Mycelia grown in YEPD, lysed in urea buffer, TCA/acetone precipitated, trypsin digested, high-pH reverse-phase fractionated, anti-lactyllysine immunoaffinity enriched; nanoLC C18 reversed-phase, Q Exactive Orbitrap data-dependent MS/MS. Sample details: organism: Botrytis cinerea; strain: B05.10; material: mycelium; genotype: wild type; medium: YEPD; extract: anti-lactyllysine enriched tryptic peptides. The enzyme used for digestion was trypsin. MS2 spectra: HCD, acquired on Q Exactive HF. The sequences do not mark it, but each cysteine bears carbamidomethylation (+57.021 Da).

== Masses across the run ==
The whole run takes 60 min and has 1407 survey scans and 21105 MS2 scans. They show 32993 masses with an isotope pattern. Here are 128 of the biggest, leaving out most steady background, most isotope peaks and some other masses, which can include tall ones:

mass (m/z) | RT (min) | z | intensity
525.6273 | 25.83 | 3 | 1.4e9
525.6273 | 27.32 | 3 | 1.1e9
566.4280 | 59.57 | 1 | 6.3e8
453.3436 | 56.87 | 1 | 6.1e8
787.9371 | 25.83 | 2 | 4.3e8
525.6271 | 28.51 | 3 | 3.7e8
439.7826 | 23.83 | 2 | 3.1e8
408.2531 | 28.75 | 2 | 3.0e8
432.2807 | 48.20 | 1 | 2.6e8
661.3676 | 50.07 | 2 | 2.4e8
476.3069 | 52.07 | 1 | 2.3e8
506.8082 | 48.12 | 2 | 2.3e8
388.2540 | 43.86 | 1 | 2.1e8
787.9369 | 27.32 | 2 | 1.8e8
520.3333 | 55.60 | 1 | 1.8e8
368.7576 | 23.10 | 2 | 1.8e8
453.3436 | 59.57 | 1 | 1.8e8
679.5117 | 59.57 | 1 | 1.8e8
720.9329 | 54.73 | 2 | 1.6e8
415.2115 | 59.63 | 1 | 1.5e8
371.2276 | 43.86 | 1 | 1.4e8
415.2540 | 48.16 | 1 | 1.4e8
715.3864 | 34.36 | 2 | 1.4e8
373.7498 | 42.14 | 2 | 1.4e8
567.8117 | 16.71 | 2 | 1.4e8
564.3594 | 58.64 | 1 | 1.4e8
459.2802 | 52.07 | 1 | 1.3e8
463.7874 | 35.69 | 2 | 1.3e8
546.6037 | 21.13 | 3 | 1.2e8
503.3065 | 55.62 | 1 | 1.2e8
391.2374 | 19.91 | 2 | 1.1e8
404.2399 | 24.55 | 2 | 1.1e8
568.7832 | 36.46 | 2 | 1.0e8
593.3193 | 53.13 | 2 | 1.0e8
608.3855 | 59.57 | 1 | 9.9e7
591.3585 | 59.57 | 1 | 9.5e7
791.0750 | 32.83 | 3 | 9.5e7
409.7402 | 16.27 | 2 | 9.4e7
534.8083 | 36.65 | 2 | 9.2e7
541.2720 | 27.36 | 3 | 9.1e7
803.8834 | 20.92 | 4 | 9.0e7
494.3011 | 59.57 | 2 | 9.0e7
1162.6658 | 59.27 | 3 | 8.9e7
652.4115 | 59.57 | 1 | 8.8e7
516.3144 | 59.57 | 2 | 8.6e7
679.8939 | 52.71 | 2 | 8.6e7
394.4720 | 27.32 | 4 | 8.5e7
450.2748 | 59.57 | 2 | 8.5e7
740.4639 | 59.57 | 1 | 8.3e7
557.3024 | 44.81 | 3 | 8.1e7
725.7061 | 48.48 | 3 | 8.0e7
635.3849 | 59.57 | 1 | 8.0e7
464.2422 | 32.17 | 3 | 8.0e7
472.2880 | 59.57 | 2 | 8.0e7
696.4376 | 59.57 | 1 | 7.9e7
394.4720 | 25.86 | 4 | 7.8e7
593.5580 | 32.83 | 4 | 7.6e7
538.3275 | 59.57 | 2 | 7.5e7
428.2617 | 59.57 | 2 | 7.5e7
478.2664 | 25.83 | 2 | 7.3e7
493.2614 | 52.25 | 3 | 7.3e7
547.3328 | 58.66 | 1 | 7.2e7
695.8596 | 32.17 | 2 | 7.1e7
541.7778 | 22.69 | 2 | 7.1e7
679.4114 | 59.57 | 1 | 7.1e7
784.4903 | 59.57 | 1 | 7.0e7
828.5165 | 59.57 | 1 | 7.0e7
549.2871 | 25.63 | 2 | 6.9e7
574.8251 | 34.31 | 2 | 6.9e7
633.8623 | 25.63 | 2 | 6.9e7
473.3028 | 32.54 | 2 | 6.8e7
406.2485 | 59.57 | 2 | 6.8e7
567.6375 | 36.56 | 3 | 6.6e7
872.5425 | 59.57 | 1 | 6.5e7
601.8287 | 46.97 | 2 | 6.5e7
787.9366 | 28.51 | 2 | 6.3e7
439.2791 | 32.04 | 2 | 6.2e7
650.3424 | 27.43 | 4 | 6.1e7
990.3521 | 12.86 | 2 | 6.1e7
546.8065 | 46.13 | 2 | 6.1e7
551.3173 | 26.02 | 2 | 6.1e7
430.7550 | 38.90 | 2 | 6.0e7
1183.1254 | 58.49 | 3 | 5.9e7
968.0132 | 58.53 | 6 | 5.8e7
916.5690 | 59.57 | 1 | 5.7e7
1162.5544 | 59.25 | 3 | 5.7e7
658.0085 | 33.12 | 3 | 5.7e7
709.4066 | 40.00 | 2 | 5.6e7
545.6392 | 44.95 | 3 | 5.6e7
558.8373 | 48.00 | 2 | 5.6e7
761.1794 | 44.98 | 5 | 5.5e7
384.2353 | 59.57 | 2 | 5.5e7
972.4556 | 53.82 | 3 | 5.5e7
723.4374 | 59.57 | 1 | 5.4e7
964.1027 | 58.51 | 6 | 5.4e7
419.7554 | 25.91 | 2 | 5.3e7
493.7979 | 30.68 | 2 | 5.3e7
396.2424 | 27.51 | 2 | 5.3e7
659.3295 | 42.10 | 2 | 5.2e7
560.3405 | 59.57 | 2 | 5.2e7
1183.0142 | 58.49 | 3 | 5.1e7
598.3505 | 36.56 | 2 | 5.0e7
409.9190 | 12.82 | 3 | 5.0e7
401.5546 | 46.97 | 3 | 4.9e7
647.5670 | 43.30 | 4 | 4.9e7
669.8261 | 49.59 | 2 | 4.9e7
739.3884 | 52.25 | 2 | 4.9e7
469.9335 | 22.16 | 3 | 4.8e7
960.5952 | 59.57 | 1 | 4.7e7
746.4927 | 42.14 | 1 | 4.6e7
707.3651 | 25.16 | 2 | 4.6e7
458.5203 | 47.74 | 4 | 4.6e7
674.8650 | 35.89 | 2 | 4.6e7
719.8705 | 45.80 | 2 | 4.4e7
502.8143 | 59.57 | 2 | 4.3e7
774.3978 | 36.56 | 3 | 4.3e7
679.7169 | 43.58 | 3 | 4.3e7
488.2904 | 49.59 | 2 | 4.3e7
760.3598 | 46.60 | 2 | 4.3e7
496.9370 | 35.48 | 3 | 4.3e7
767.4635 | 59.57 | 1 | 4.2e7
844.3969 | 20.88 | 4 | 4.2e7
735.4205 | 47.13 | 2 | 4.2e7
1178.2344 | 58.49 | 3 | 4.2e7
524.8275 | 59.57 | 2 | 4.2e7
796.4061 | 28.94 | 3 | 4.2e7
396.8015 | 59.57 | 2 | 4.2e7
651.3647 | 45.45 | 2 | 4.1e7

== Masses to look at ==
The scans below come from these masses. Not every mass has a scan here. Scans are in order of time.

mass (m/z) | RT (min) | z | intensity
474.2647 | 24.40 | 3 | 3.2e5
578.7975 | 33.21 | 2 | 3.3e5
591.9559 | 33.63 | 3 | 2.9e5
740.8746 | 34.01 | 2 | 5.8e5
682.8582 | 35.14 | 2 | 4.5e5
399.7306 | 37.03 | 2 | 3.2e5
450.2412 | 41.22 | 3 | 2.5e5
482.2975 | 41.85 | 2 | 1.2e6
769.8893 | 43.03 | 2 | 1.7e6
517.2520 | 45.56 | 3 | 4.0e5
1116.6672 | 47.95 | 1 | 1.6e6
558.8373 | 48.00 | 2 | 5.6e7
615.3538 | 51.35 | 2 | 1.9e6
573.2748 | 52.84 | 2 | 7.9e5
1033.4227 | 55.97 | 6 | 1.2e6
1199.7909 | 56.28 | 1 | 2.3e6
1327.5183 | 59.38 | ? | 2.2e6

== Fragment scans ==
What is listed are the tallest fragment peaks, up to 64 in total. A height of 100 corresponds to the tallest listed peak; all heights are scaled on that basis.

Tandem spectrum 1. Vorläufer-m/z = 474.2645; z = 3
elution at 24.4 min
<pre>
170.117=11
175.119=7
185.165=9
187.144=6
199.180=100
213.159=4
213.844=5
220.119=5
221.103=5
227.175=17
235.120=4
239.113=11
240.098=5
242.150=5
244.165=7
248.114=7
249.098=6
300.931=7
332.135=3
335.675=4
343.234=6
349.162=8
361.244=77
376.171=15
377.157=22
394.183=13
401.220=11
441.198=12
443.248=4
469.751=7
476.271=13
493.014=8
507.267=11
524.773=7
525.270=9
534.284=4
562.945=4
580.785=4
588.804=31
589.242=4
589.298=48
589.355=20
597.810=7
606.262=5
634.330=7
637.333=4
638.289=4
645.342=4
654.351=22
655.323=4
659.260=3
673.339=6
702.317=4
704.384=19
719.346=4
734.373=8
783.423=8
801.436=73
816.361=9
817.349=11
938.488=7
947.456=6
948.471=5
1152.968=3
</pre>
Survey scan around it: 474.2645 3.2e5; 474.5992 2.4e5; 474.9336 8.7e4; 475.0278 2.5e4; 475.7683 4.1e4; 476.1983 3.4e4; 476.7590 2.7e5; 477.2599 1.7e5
Match: LLQQHPDIDK(hib)K
Match confidence: 90%
Other contenders: none
Assignments: 199.180 a2; 361.244 y2; 801.436 y6; 589.298 y9-17^2+; 588.804 y9-18^2+; 654.351 y10^2+; 589.355 y4; 704.384 y5; 227.175 b2; 476.271 y3; 394.183 internal QQH; 441.198 internal PDID; 507.267 internal LQQH; 401.220 y6^2+; 525.270 y8-17^2+; 783.423 y6-18; 938.488 y7; 597.810 y9^2+; 469.751 y7^2+; 524.773 y8-18^2+; 343.234 y2-18; 242.150 internal LQ; 443.248 internal IDK(hib); 645.342 y10-18^2+; 235.120 internal HP

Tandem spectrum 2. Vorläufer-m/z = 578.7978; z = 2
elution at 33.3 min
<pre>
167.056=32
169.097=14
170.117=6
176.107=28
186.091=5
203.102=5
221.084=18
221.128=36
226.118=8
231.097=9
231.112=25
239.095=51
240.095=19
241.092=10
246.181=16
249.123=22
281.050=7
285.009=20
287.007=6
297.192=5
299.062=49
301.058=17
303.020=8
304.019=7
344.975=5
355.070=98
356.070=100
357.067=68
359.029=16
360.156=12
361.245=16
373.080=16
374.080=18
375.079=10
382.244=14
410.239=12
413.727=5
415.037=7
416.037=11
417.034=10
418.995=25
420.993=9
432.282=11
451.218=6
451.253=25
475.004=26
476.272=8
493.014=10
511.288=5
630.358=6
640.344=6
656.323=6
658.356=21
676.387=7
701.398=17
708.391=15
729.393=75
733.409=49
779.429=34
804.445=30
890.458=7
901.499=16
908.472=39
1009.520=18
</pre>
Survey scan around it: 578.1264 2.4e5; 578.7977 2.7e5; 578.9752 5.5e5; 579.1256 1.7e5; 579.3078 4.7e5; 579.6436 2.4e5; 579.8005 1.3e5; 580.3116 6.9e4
Match: FTEAEFAK(hib)K
Match confidence: 90%
Other contenders: none
Assignments: 908.472 y7; 221.128 a2; 779.429 y6; 231.112 b2-18; 249.123 b2; 1009.520 y8; 361.245 y2; 708.391 y5; 360.156 b3-18; 432.282 y3; 890.458 y7-18

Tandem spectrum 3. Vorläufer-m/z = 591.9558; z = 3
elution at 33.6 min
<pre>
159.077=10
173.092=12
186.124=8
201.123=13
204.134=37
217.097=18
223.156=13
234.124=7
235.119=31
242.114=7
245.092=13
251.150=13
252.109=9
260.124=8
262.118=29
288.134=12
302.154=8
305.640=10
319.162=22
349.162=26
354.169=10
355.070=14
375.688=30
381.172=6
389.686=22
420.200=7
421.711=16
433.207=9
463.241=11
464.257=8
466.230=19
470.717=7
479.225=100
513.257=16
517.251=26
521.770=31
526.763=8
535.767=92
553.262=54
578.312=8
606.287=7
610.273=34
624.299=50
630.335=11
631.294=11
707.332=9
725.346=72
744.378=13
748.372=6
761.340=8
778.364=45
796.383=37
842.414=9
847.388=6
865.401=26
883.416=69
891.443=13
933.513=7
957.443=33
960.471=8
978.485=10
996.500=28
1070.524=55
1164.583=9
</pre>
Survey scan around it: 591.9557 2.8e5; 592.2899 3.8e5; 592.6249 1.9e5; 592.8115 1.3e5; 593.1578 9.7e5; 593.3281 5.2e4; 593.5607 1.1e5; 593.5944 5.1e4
Match: FNPHNPALSATASFDGK
Match confidence: 99%
Other contenders: none
Assignments: 725.346 y7; 883.416 y9; 553.262 y5; 624.299 y6; 778.364 b7; 796.383 y8; 204.134 y2; 610.273 b5; 235.119 internal PH; 262.118 b2; 996.500 y10; 349.162 internal NPH; 517.251 internal PHNPA; 865.401 y9-18; 389.686 b7^2+; 319.162 y3; 466.230 y4; 245.092 b2-17; 891.443 b8; 201.123 internal LS; 173.092 internal AT; 630.335 internal PHNPAL; 159.077 internal SA; 978.485 b9; 354.169 b6^2+; 305.640 b5^2+; 1164.583 y12; 707.332 b6; 433.207 y9-18^2+; 252.109 internal HN; 260.124 internal SAT; 761.340 b7-17; 186.124 y2-18; 960.471 b9-18; 420.200 internal HNPA; 234.124 a2; 606.287 y6-18; 242.114 internal SAT-18; 381.172 b7-17^2+

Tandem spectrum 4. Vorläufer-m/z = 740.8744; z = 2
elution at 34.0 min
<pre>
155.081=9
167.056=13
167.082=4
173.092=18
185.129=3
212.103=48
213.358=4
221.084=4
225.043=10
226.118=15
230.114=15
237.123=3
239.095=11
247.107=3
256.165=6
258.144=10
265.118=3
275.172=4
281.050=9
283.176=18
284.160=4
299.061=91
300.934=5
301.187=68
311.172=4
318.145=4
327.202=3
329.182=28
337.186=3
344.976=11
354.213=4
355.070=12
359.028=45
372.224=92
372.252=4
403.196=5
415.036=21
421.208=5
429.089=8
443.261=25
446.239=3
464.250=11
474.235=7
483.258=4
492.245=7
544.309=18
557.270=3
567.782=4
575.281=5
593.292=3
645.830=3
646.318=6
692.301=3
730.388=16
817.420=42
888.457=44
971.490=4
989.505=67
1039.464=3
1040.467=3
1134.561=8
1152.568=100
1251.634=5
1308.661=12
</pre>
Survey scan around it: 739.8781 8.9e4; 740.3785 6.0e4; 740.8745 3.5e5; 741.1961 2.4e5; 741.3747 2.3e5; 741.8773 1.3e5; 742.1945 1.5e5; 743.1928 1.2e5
Match: ATGVYTASWTAPQK
Match confidence: 99%
Other contenders: none
Assignments: 1152.568 y10; 372.224 y3; 301.187 a4; 989.505 y9; 212.103 b3-18; 888.457 y8; 817.420 y7; 329.182 b4; 443.261 y4; 173.092 b2; 544.309 y5; 730.388 y6; 226.118 internal PQ; 230.114 b3; 1308.661 y12; 464.250 a5; 258.144 y2-17; 155.081 b2-18; 1134.561 y10-18; 492.245 b5; 474.235 b5-18; 646.318 b7-18; 421.208 internal TGVY; 575.281 b6-18; 1251.634 y11; 354.213 y3-18; 567.782 y10-18^2+; 311.172 b4-18; 971.490 y9-18; 275.172 y2; 645.830 y12-18^2+; 593.292 b6; 247.107 internal YT-18; 237.123 internal YT-28; 265.118 internal YT

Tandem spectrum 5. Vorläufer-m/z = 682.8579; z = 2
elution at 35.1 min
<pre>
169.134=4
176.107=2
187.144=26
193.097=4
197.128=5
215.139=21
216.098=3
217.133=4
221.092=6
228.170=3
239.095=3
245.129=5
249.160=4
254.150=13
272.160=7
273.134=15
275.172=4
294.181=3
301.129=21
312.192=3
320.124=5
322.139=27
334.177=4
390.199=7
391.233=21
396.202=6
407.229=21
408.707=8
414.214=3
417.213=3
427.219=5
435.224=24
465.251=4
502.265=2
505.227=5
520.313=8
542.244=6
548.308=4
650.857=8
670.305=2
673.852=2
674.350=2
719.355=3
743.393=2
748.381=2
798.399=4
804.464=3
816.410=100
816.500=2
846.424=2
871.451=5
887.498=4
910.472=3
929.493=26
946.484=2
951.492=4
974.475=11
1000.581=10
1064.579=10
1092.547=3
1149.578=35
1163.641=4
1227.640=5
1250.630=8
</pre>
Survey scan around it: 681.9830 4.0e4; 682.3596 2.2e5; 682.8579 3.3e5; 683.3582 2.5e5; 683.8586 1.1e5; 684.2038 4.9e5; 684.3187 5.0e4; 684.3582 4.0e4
Match: HYLM(ox)ATLQPFK
Match confidence: 99%
Other contenders: none
Assignments: 301.129 b2; 391.233 y3; 273.134 a2; 974.475 b8; 1000.581 y9-64; 1064.579 y9; 650.857 prec-64^2+; 396.202 b3-18; 1227.640 y10; 951.492 y8; 1163.641 y10-64; 887.498 y8-64; 294.181 y2; 910.472 b8-64; 804.464 y7; 414.214 b3; 674.350 prec-17^2+; 673.852 prec-18^2+; 946.484 a8; 846.424 b7; 502.265 y4-17

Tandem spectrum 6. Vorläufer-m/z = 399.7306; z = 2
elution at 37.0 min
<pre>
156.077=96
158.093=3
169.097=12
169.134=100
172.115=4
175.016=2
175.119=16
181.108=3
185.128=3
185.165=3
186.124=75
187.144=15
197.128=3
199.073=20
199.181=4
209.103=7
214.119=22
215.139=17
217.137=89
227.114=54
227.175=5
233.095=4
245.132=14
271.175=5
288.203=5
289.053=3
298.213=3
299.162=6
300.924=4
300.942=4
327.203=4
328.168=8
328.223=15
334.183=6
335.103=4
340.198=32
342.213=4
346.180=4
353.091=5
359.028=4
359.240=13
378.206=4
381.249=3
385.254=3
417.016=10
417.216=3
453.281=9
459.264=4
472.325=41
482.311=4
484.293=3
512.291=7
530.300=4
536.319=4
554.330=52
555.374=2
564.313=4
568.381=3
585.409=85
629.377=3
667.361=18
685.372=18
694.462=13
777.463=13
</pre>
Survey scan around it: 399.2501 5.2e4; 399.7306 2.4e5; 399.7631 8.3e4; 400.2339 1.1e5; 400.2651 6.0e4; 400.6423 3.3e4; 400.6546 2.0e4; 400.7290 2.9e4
Match: IMTILAH
Match confidence: 99%
Other contenders: none
Assignments: 156.077 y1; 217.137 a2; 227.114 y2; 554.330 y5; 340.198 y3; 667.361 y6-18; 685.372 y6; 215.139 internal TI; 328.223 internal TIL; 187.144 internal TI-28; 245.132 b2; 453.281 y4; 328.168 b3-18; 209.103 y2-18; 334.183 y6-18^2+; 227.175 internal IL; 536.319 y5-18; 199.181 internal IL-28; 346.180 b3; 459.264 b4; 233.095 internal MT; 197.128 internal TI-18; 185.128 internal LA; 298.213 internal ILA

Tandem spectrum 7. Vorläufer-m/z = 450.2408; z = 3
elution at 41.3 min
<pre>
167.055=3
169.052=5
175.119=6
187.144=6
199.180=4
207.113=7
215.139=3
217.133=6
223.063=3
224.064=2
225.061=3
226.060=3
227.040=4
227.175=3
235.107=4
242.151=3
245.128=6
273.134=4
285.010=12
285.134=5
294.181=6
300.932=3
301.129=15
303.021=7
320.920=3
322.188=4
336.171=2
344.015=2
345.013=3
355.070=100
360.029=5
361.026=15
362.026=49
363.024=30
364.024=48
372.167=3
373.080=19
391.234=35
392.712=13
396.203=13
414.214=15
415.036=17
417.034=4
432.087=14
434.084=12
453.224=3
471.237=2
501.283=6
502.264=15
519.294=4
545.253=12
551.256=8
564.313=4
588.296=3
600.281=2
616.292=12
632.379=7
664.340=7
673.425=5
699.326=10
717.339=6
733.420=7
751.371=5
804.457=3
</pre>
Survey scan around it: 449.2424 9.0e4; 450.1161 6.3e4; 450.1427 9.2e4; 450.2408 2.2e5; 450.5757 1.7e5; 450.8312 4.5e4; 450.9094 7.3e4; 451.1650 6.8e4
Against scan 5, this peptide measures about 16.00 Da lighter. Shared peaks include scan 5's b2, b3, y2, y3 and y7.
Match: HYLMATLQPFK
Match confidence: 99%
Other contenders: none
Assignments: 391.234 y3; 414.214 b3; 301.129 b2; 502.264 y4-17; 396.203 b3-18; 545.253 b4; 616.292 b5; 699.326 b6-18; 632.379 y5; 733.420 y6; 501.283 y4-18; 294.181 y2; 717.339 b6; 273.134 b4^2+; 519.294 y4; 804.457 y7; 588.296 a5

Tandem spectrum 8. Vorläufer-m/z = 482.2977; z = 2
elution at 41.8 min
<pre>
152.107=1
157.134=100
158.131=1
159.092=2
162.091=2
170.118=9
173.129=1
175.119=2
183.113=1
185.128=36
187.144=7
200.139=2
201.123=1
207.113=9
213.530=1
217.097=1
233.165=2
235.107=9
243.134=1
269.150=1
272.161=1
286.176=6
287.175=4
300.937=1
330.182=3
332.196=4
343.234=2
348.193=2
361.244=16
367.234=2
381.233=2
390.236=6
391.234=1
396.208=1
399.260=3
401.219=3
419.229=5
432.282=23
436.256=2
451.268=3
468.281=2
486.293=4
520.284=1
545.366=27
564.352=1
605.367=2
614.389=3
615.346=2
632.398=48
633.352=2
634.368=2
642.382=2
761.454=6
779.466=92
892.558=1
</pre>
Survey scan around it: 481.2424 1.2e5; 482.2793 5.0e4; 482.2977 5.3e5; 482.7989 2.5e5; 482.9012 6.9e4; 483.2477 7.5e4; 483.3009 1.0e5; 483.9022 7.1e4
Match: AIFSLAK(hib)K
Match confidence: 85%
Other contenders: none of these [15%]
Assignments: 157.134 a2; 779.466 y6; 632.398 y5; 185.128 b2; 545.366 y4; 432.282 y3; 361.244 y2; 235.107 internal FS; 207.113 internal FS-28; 761.454 y6-18; 390.236 y6^2+; 286.176 internal AK(hib); 419.229 b4; 332.196 b3; 486.293 internal SLAK(hib); 399.260 internal LAK(hib); 330.182 internal IFS-18; 401.219 b4-18; 614.389 y5-18; 343.234 y2-18; 381.233 y6-18^2+; 348.193 internal IFS; 892.558 y7; 201.123 internal SL; 173.129 internal SL-28; 391.234 a4; 183.113 internal SL-18; 272.161 internal SLA; 217.097 internal FS-18

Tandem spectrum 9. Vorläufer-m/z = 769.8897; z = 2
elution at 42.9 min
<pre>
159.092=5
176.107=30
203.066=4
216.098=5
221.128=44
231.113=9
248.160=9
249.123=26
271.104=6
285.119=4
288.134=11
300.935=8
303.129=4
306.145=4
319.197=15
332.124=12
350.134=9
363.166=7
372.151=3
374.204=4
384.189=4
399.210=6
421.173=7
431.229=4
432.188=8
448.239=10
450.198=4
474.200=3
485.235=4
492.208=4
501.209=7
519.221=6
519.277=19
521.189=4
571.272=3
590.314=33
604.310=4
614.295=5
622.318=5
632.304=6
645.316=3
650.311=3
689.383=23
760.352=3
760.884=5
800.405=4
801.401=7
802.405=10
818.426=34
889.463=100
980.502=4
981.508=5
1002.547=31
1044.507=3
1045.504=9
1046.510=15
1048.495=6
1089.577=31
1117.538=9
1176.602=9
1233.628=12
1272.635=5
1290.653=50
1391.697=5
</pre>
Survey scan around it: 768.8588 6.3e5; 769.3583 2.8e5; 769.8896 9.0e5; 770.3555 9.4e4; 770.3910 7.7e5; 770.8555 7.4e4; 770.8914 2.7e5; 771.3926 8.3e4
Match: FTGGSSIAEVAAEATK
Match confidence: 99%
Other contenders: none
Assignments: 889.463 y9; 1290.653 y14; 221.128 a2; 818.426 y8; 590.314 y6; 1089.577 y11; 1002.547 y10; 249.123 b2; 689.383 y7; 519.277 y5; 319.197 y3; 1233.628 y13; 288.134 b3-18; 448.239 y4; 248.160 y2; 1176.602 y12; 231.113 b2-18; 432.188 b5-18; 363.166 b4; 801.401 y8-17; 632.304 b7-18; 519.221 b6-18; 622.318 a7; 1272.635 y14-18; 760.884 prec-18^2+; 1391.697 y15; 216.098 internal TGG; 450.198 b5; 303.129 internal TGGS; 306.145 b3; 650.311 b7
Probable second peptide in the scan: DSFAAGWGVM(ox)VSHR (2+), giving 203.066 b2; 350.134 b3; 399.210 y3; 421.173 b4; 492.208 b5; 645.316 y5; 1044.507 y9

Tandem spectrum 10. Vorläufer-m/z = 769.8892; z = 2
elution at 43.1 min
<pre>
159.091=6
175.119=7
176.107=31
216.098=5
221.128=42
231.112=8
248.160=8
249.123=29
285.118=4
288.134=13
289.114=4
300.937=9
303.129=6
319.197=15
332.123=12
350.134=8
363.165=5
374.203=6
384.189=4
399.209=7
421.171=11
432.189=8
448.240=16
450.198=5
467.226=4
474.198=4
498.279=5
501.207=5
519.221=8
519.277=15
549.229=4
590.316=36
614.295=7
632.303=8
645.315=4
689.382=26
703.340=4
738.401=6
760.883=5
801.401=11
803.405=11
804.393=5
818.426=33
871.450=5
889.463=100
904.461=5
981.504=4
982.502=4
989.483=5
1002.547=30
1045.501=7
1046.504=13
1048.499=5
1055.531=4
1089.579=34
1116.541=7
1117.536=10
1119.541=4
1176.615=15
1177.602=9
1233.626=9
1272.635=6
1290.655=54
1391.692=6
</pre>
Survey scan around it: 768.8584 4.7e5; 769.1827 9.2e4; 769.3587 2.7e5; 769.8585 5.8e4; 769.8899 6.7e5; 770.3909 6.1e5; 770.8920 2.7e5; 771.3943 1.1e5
The same precursor as scan 9 and at about the same time. Shared peaks include scan 9's y8, y9, y10, y11, y12, y13, y14 and y15.
Match: FTGGSSIAEVAAEATK
Match confidence: 99%
Other contenders: none
Assignments: 889.463 y9; 1290.655 y14; 221.128 a2; 590.316 y6; 1089.579 y11; 818.426 y8; 1002.547 y10; 249.123 b2; 689.382 y7; 448.240 y4; 1176.615 y12; 519.277 y5; 319.197 y3; 288.134 b3-18; 801.401 y8-17; 1233.626 y13; 231.112 b2-18; 632.303 b7-18; 248.160 y2; 432.189 b5-18; 519.221 b6-18; 303.129 internal TGGS; 1391.692 y15; 1272.635 y14-18; 216.098 internal TGG; 760.883 prec-18^2+; 450.198 b5; 363.165 b4; 871.450 y9-18; 289.114 internal GGSS; 703.340 b8-18
Probable second peptide in the scan: DSFAAGWGVM(ox)VSHR (2+), giving 175.119 y1; 350.134 b3; 399.209 y3; 421.171 b4; 498.279 y4; 549.229 b6; 645.315 y5

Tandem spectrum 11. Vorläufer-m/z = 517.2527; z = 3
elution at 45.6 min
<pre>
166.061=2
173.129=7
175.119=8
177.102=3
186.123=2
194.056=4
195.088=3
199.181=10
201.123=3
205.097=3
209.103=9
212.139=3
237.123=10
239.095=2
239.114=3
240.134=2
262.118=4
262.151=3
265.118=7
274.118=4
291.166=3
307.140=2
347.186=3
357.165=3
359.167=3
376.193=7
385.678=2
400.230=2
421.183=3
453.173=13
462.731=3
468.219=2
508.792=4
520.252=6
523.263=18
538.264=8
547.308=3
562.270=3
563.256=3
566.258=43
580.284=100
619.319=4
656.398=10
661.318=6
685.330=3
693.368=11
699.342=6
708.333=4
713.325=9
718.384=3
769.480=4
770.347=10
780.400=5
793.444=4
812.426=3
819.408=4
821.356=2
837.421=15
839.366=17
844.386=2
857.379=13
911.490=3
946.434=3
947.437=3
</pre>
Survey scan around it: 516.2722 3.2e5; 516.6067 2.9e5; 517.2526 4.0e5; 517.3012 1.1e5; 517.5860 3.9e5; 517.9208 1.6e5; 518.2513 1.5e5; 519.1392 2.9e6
Match: HAEDLFGSIGFNSR
Match confidence: 99%
Other contenders: none
Assignments: 580.284 y5; 566.258 b5; 523.263 y4; 839.366 b8-18; 837.421 y8; 453.173 b4; 857.379 b8; 693.368 y6; 770.347 b7; 713.325 b6; 209.103 b2; 538.264 a5; 175.119 y1; 376.193 y3; 173.129 internal SI-28; 780.400 y7; 262.118 internal FN; 819.408 y8-18; 357.165 b6^2+; 359.167 y3-17; 685.330 a6; 177.102 internal FG-28; 347.186 y6^2+; 205.097 internal FG; 563.256 y5-17; 562.270 y5-18; 201.123 internal SI; 262.151 y2; 385.678 b7^2+

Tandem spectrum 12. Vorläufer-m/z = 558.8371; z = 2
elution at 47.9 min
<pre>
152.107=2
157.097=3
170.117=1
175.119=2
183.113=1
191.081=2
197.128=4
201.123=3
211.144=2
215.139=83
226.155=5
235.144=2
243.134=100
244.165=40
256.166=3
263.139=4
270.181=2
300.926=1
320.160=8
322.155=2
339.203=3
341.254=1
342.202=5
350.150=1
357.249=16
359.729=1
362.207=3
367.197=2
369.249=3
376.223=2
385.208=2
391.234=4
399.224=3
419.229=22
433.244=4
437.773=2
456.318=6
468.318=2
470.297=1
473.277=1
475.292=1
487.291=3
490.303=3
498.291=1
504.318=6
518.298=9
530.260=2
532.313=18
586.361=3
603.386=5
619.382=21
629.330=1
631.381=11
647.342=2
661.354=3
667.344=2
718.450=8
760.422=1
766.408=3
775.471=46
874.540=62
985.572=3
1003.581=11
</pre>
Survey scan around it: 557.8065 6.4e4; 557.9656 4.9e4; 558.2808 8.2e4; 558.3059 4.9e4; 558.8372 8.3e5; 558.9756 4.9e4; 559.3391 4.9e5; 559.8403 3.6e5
Match: LEVGVYVLPK
Match confidence: 99%
Other contenders: none
Assignments: 243.134 b2; 215.139 a2; 874.540 y8; 775.471 y7; 244.165 y2; 419.229 internal VGVY; 619.382 y5; 357.249 y3; 1003.581 y9; 718.450 y6; 320.160 internal GVY; 456.318 y4; 226.155 y2-18; 342.202 b3; 263.139 internal VY; 399.224 b4; 661.354 b6; 985.572 y9-18; 256.166 internal VGV; 362.207 internal VYV; 157.097 internal VG; 376.223 internal YVL; 235.144 internal VY-28; 211.144 internal LP; 437.773 y8^2+; 385.208 internal EVGV; 475.292 internal VYVL; 760.422 b7; 470.297 a5; 359.729 y6^2+; 473.277 internal YVLP; 498.291 b5

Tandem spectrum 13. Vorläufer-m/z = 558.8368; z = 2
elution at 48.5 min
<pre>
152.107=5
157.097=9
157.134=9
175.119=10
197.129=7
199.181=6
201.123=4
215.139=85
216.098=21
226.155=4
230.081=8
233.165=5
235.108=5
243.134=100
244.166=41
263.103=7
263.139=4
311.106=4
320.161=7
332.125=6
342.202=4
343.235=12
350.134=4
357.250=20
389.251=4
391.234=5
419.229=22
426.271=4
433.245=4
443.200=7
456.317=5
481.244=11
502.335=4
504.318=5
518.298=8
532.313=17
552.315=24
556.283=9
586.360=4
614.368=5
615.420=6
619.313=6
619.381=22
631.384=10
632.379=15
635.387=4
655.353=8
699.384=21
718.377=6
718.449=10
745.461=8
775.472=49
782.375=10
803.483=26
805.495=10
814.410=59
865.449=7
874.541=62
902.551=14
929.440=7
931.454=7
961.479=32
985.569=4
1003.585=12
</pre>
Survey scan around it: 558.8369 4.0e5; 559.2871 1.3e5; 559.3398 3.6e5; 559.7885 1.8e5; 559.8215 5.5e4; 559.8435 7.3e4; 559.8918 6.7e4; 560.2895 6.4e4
Same precursor as scan 12. The peaks in common include scan 12's y2, y3, y4, y5, y6, y7, y8 and y9.
Match: LEVGVYVLPK
Match confidence: 99%
Other contenders: none
Assignments: 243.134 b2; 215.139 a2; 874.541 y8; 775.472 y7; 244.166 y2; 419.229 internal VGVY; 619.381 y5; 357.250 y3; 1003.585 y9; 718.449 y6; 157.097 internal VG; 320.161 internal GVY; 456.317 y4; 263.139 internal VY; 226.155 y2-18; 985.569 y9-18; 342.202 b3

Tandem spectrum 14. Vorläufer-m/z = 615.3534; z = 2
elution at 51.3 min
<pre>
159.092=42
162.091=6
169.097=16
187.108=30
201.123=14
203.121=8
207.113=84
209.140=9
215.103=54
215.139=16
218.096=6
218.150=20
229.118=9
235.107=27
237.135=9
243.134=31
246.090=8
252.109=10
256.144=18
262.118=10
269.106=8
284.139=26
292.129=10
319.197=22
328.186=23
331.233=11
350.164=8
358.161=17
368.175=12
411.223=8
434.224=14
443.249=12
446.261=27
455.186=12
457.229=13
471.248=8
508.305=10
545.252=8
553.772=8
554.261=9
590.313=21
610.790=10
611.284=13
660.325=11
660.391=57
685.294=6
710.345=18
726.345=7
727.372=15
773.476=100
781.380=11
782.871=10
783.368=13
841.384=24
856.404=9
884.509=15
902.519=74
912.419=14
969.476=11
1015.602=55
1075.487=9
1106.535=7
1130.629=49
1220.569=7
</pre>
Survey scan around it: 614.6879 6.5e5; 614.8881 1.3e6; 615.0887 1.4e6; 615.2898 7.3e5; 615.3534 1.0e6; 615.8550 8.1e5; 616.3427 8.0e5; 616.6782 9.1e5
Match: VDLELK(hib)DLAK
Match confidence: 90%
Other contenders: none
Assignments: 773.476 y6; 902.519 y7; 660.391 y5; 1015.602 y8; 215.103 b2; 1130.629 y9; 243.134 internal LE; 187.108 a2; 446.261 y4; 328.186 b3; 218.150 y2; 358.161 internal DLE; 215.139 internal LE-28; 884.509 y7-18; 201.123 y2-17; 457.229 b4; 443.249 y7-17^2+; 331.233 y3; 508.305 y8^2+; 229.118 internal DL; 471.248 internal DLEL

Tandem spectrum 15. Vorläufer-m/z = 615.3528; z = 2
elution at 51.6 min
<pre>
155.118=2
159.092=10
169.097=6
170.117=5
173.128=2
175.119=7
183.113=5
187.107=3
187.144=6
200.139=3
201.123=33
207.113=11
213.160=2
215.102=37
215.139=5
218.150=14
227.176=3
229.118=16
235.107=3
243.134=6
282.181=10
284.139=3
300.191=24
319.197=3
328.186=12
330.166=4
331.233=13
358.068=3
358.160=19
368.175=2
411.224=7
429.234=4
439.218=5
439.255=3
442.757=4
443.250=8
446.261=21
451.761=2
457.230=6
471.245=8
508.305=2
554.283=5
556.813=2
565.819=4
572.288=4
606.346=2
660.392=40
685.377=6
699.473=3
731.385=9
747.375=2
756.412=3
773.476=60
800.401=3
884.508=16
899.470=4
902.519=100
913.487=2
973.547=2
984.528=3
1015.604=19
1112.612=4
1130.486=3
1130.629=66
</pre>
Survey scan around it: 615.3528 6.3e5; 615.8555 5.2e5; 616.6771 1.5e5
The same precursor as scan 14 and at about the same time. Recurring here: that scan's y3, y4, y5, y6, y7, y8, y8^2+ and y9.
Match: VDLELK(hib)DLAK
Match confidence: 90%
Other contenders: none
Assignments: 902.519 y7; 1130.629 y9; 773.476 y6; 660.392 y5; 215.102 b2; 201.123 y2-17; 300.191 a3; 446.261 y4; 1015.604 y8; 358.160 internal DLE; 229.118 internal DL; 884.508 y7-18; 218.150 y2; 331.233 y3; 328.186 b3; 471.245 internal DLEL; 443.250 y7-17^2+; 457.230 b4; 243.134 internal LE; 215.139 internal LE-28; 439.218 b4-18; 1112.612 y9-18; 442.757 y7-18^2+; 330.166 internal K(hib)D; 899.470 b7; 429.234 y4-17; 565.819 y9^2+; 187.107 a2; 200.139 y2-18; 556.813 y9-18^2+; 508.305 y8^2+; 451.761 y7^2+; 606.346 prec-18^2+

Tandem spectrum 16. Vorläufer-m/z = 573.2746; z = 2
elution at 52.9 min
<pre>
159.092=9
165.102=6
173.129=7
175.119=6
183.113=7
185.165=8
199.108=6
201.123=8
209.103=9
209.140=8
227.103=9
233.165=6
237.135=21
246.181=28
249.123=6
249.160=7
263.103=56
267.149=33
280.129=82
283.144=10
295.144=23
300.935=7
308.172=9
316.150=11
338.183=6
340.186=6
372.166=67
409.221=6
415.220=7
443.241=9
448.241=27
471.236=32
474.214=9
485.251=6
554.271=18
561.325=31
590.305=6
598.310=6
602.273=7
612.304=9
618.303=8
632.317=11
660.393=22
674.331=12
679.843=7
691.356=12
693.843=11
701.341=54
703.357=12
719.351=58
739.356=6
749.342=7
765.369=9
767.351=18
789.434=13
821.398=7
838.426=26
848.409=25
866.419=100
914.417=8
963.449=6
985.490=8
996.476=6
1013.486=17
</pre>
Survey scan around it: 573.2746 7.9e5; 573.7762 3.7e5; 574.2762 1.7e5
Match: YAHVTFFFN
Match confidence: 99%
Other contenders: none
Assignments: 866.419 b7; 280.129 y2; 372.166 b3; 719.351 b6; 263.103 y2-17; 701.341 b6-18; 267.149 internal FF-28; 471.236 b4; 838.426 a7; 848.409 b7-18; 295.144 internal FF; 237.135 internal HV; 554.271 b5-18; 1013.486 b8; 691.356 a6; 209.103 internal AH; 308.172 internal AHV; 443.241 a4; 209.140 internal HV-28; 985.490 a8; 201.123 internal VT; 173.129 internal VT-28; 183.113 internal VT-18; 485.251 internal HVTF; 409.221 internal AHVT; 249.123 internal TF; 338.183 internal HVT

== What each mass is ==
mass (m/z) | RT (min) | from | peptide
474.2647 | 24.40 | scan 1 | LLQQHPDIDK(hib)K
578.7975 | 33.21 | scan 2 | FTEAEFAK(hib)K
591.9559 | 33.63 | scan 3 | FNPHNPALSATASFDGK
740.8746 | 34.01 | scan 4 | ATGVYTASWTAPQK
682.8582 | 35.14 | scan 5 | HYLM(ox)ATLQPFK
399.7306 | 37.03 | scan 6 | IMTILAH
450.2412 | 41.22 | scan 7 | HYLMATLQPFK
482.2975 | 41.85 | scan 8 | AIFSLAK(hib)K
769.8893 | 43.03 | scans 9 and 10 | FTGGSSIAEVAAEATK
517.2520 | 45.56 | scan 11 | HAEDLFGSIGFNSR
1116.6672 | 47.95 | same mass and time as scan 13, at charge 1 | LEVGVYVLPK
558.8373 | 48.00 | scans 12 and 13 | LEVGVYVLPK
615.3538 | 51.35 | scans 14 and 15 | VDLELK(hib)DLAK
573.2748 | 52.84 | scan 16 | YAHVTFFFN
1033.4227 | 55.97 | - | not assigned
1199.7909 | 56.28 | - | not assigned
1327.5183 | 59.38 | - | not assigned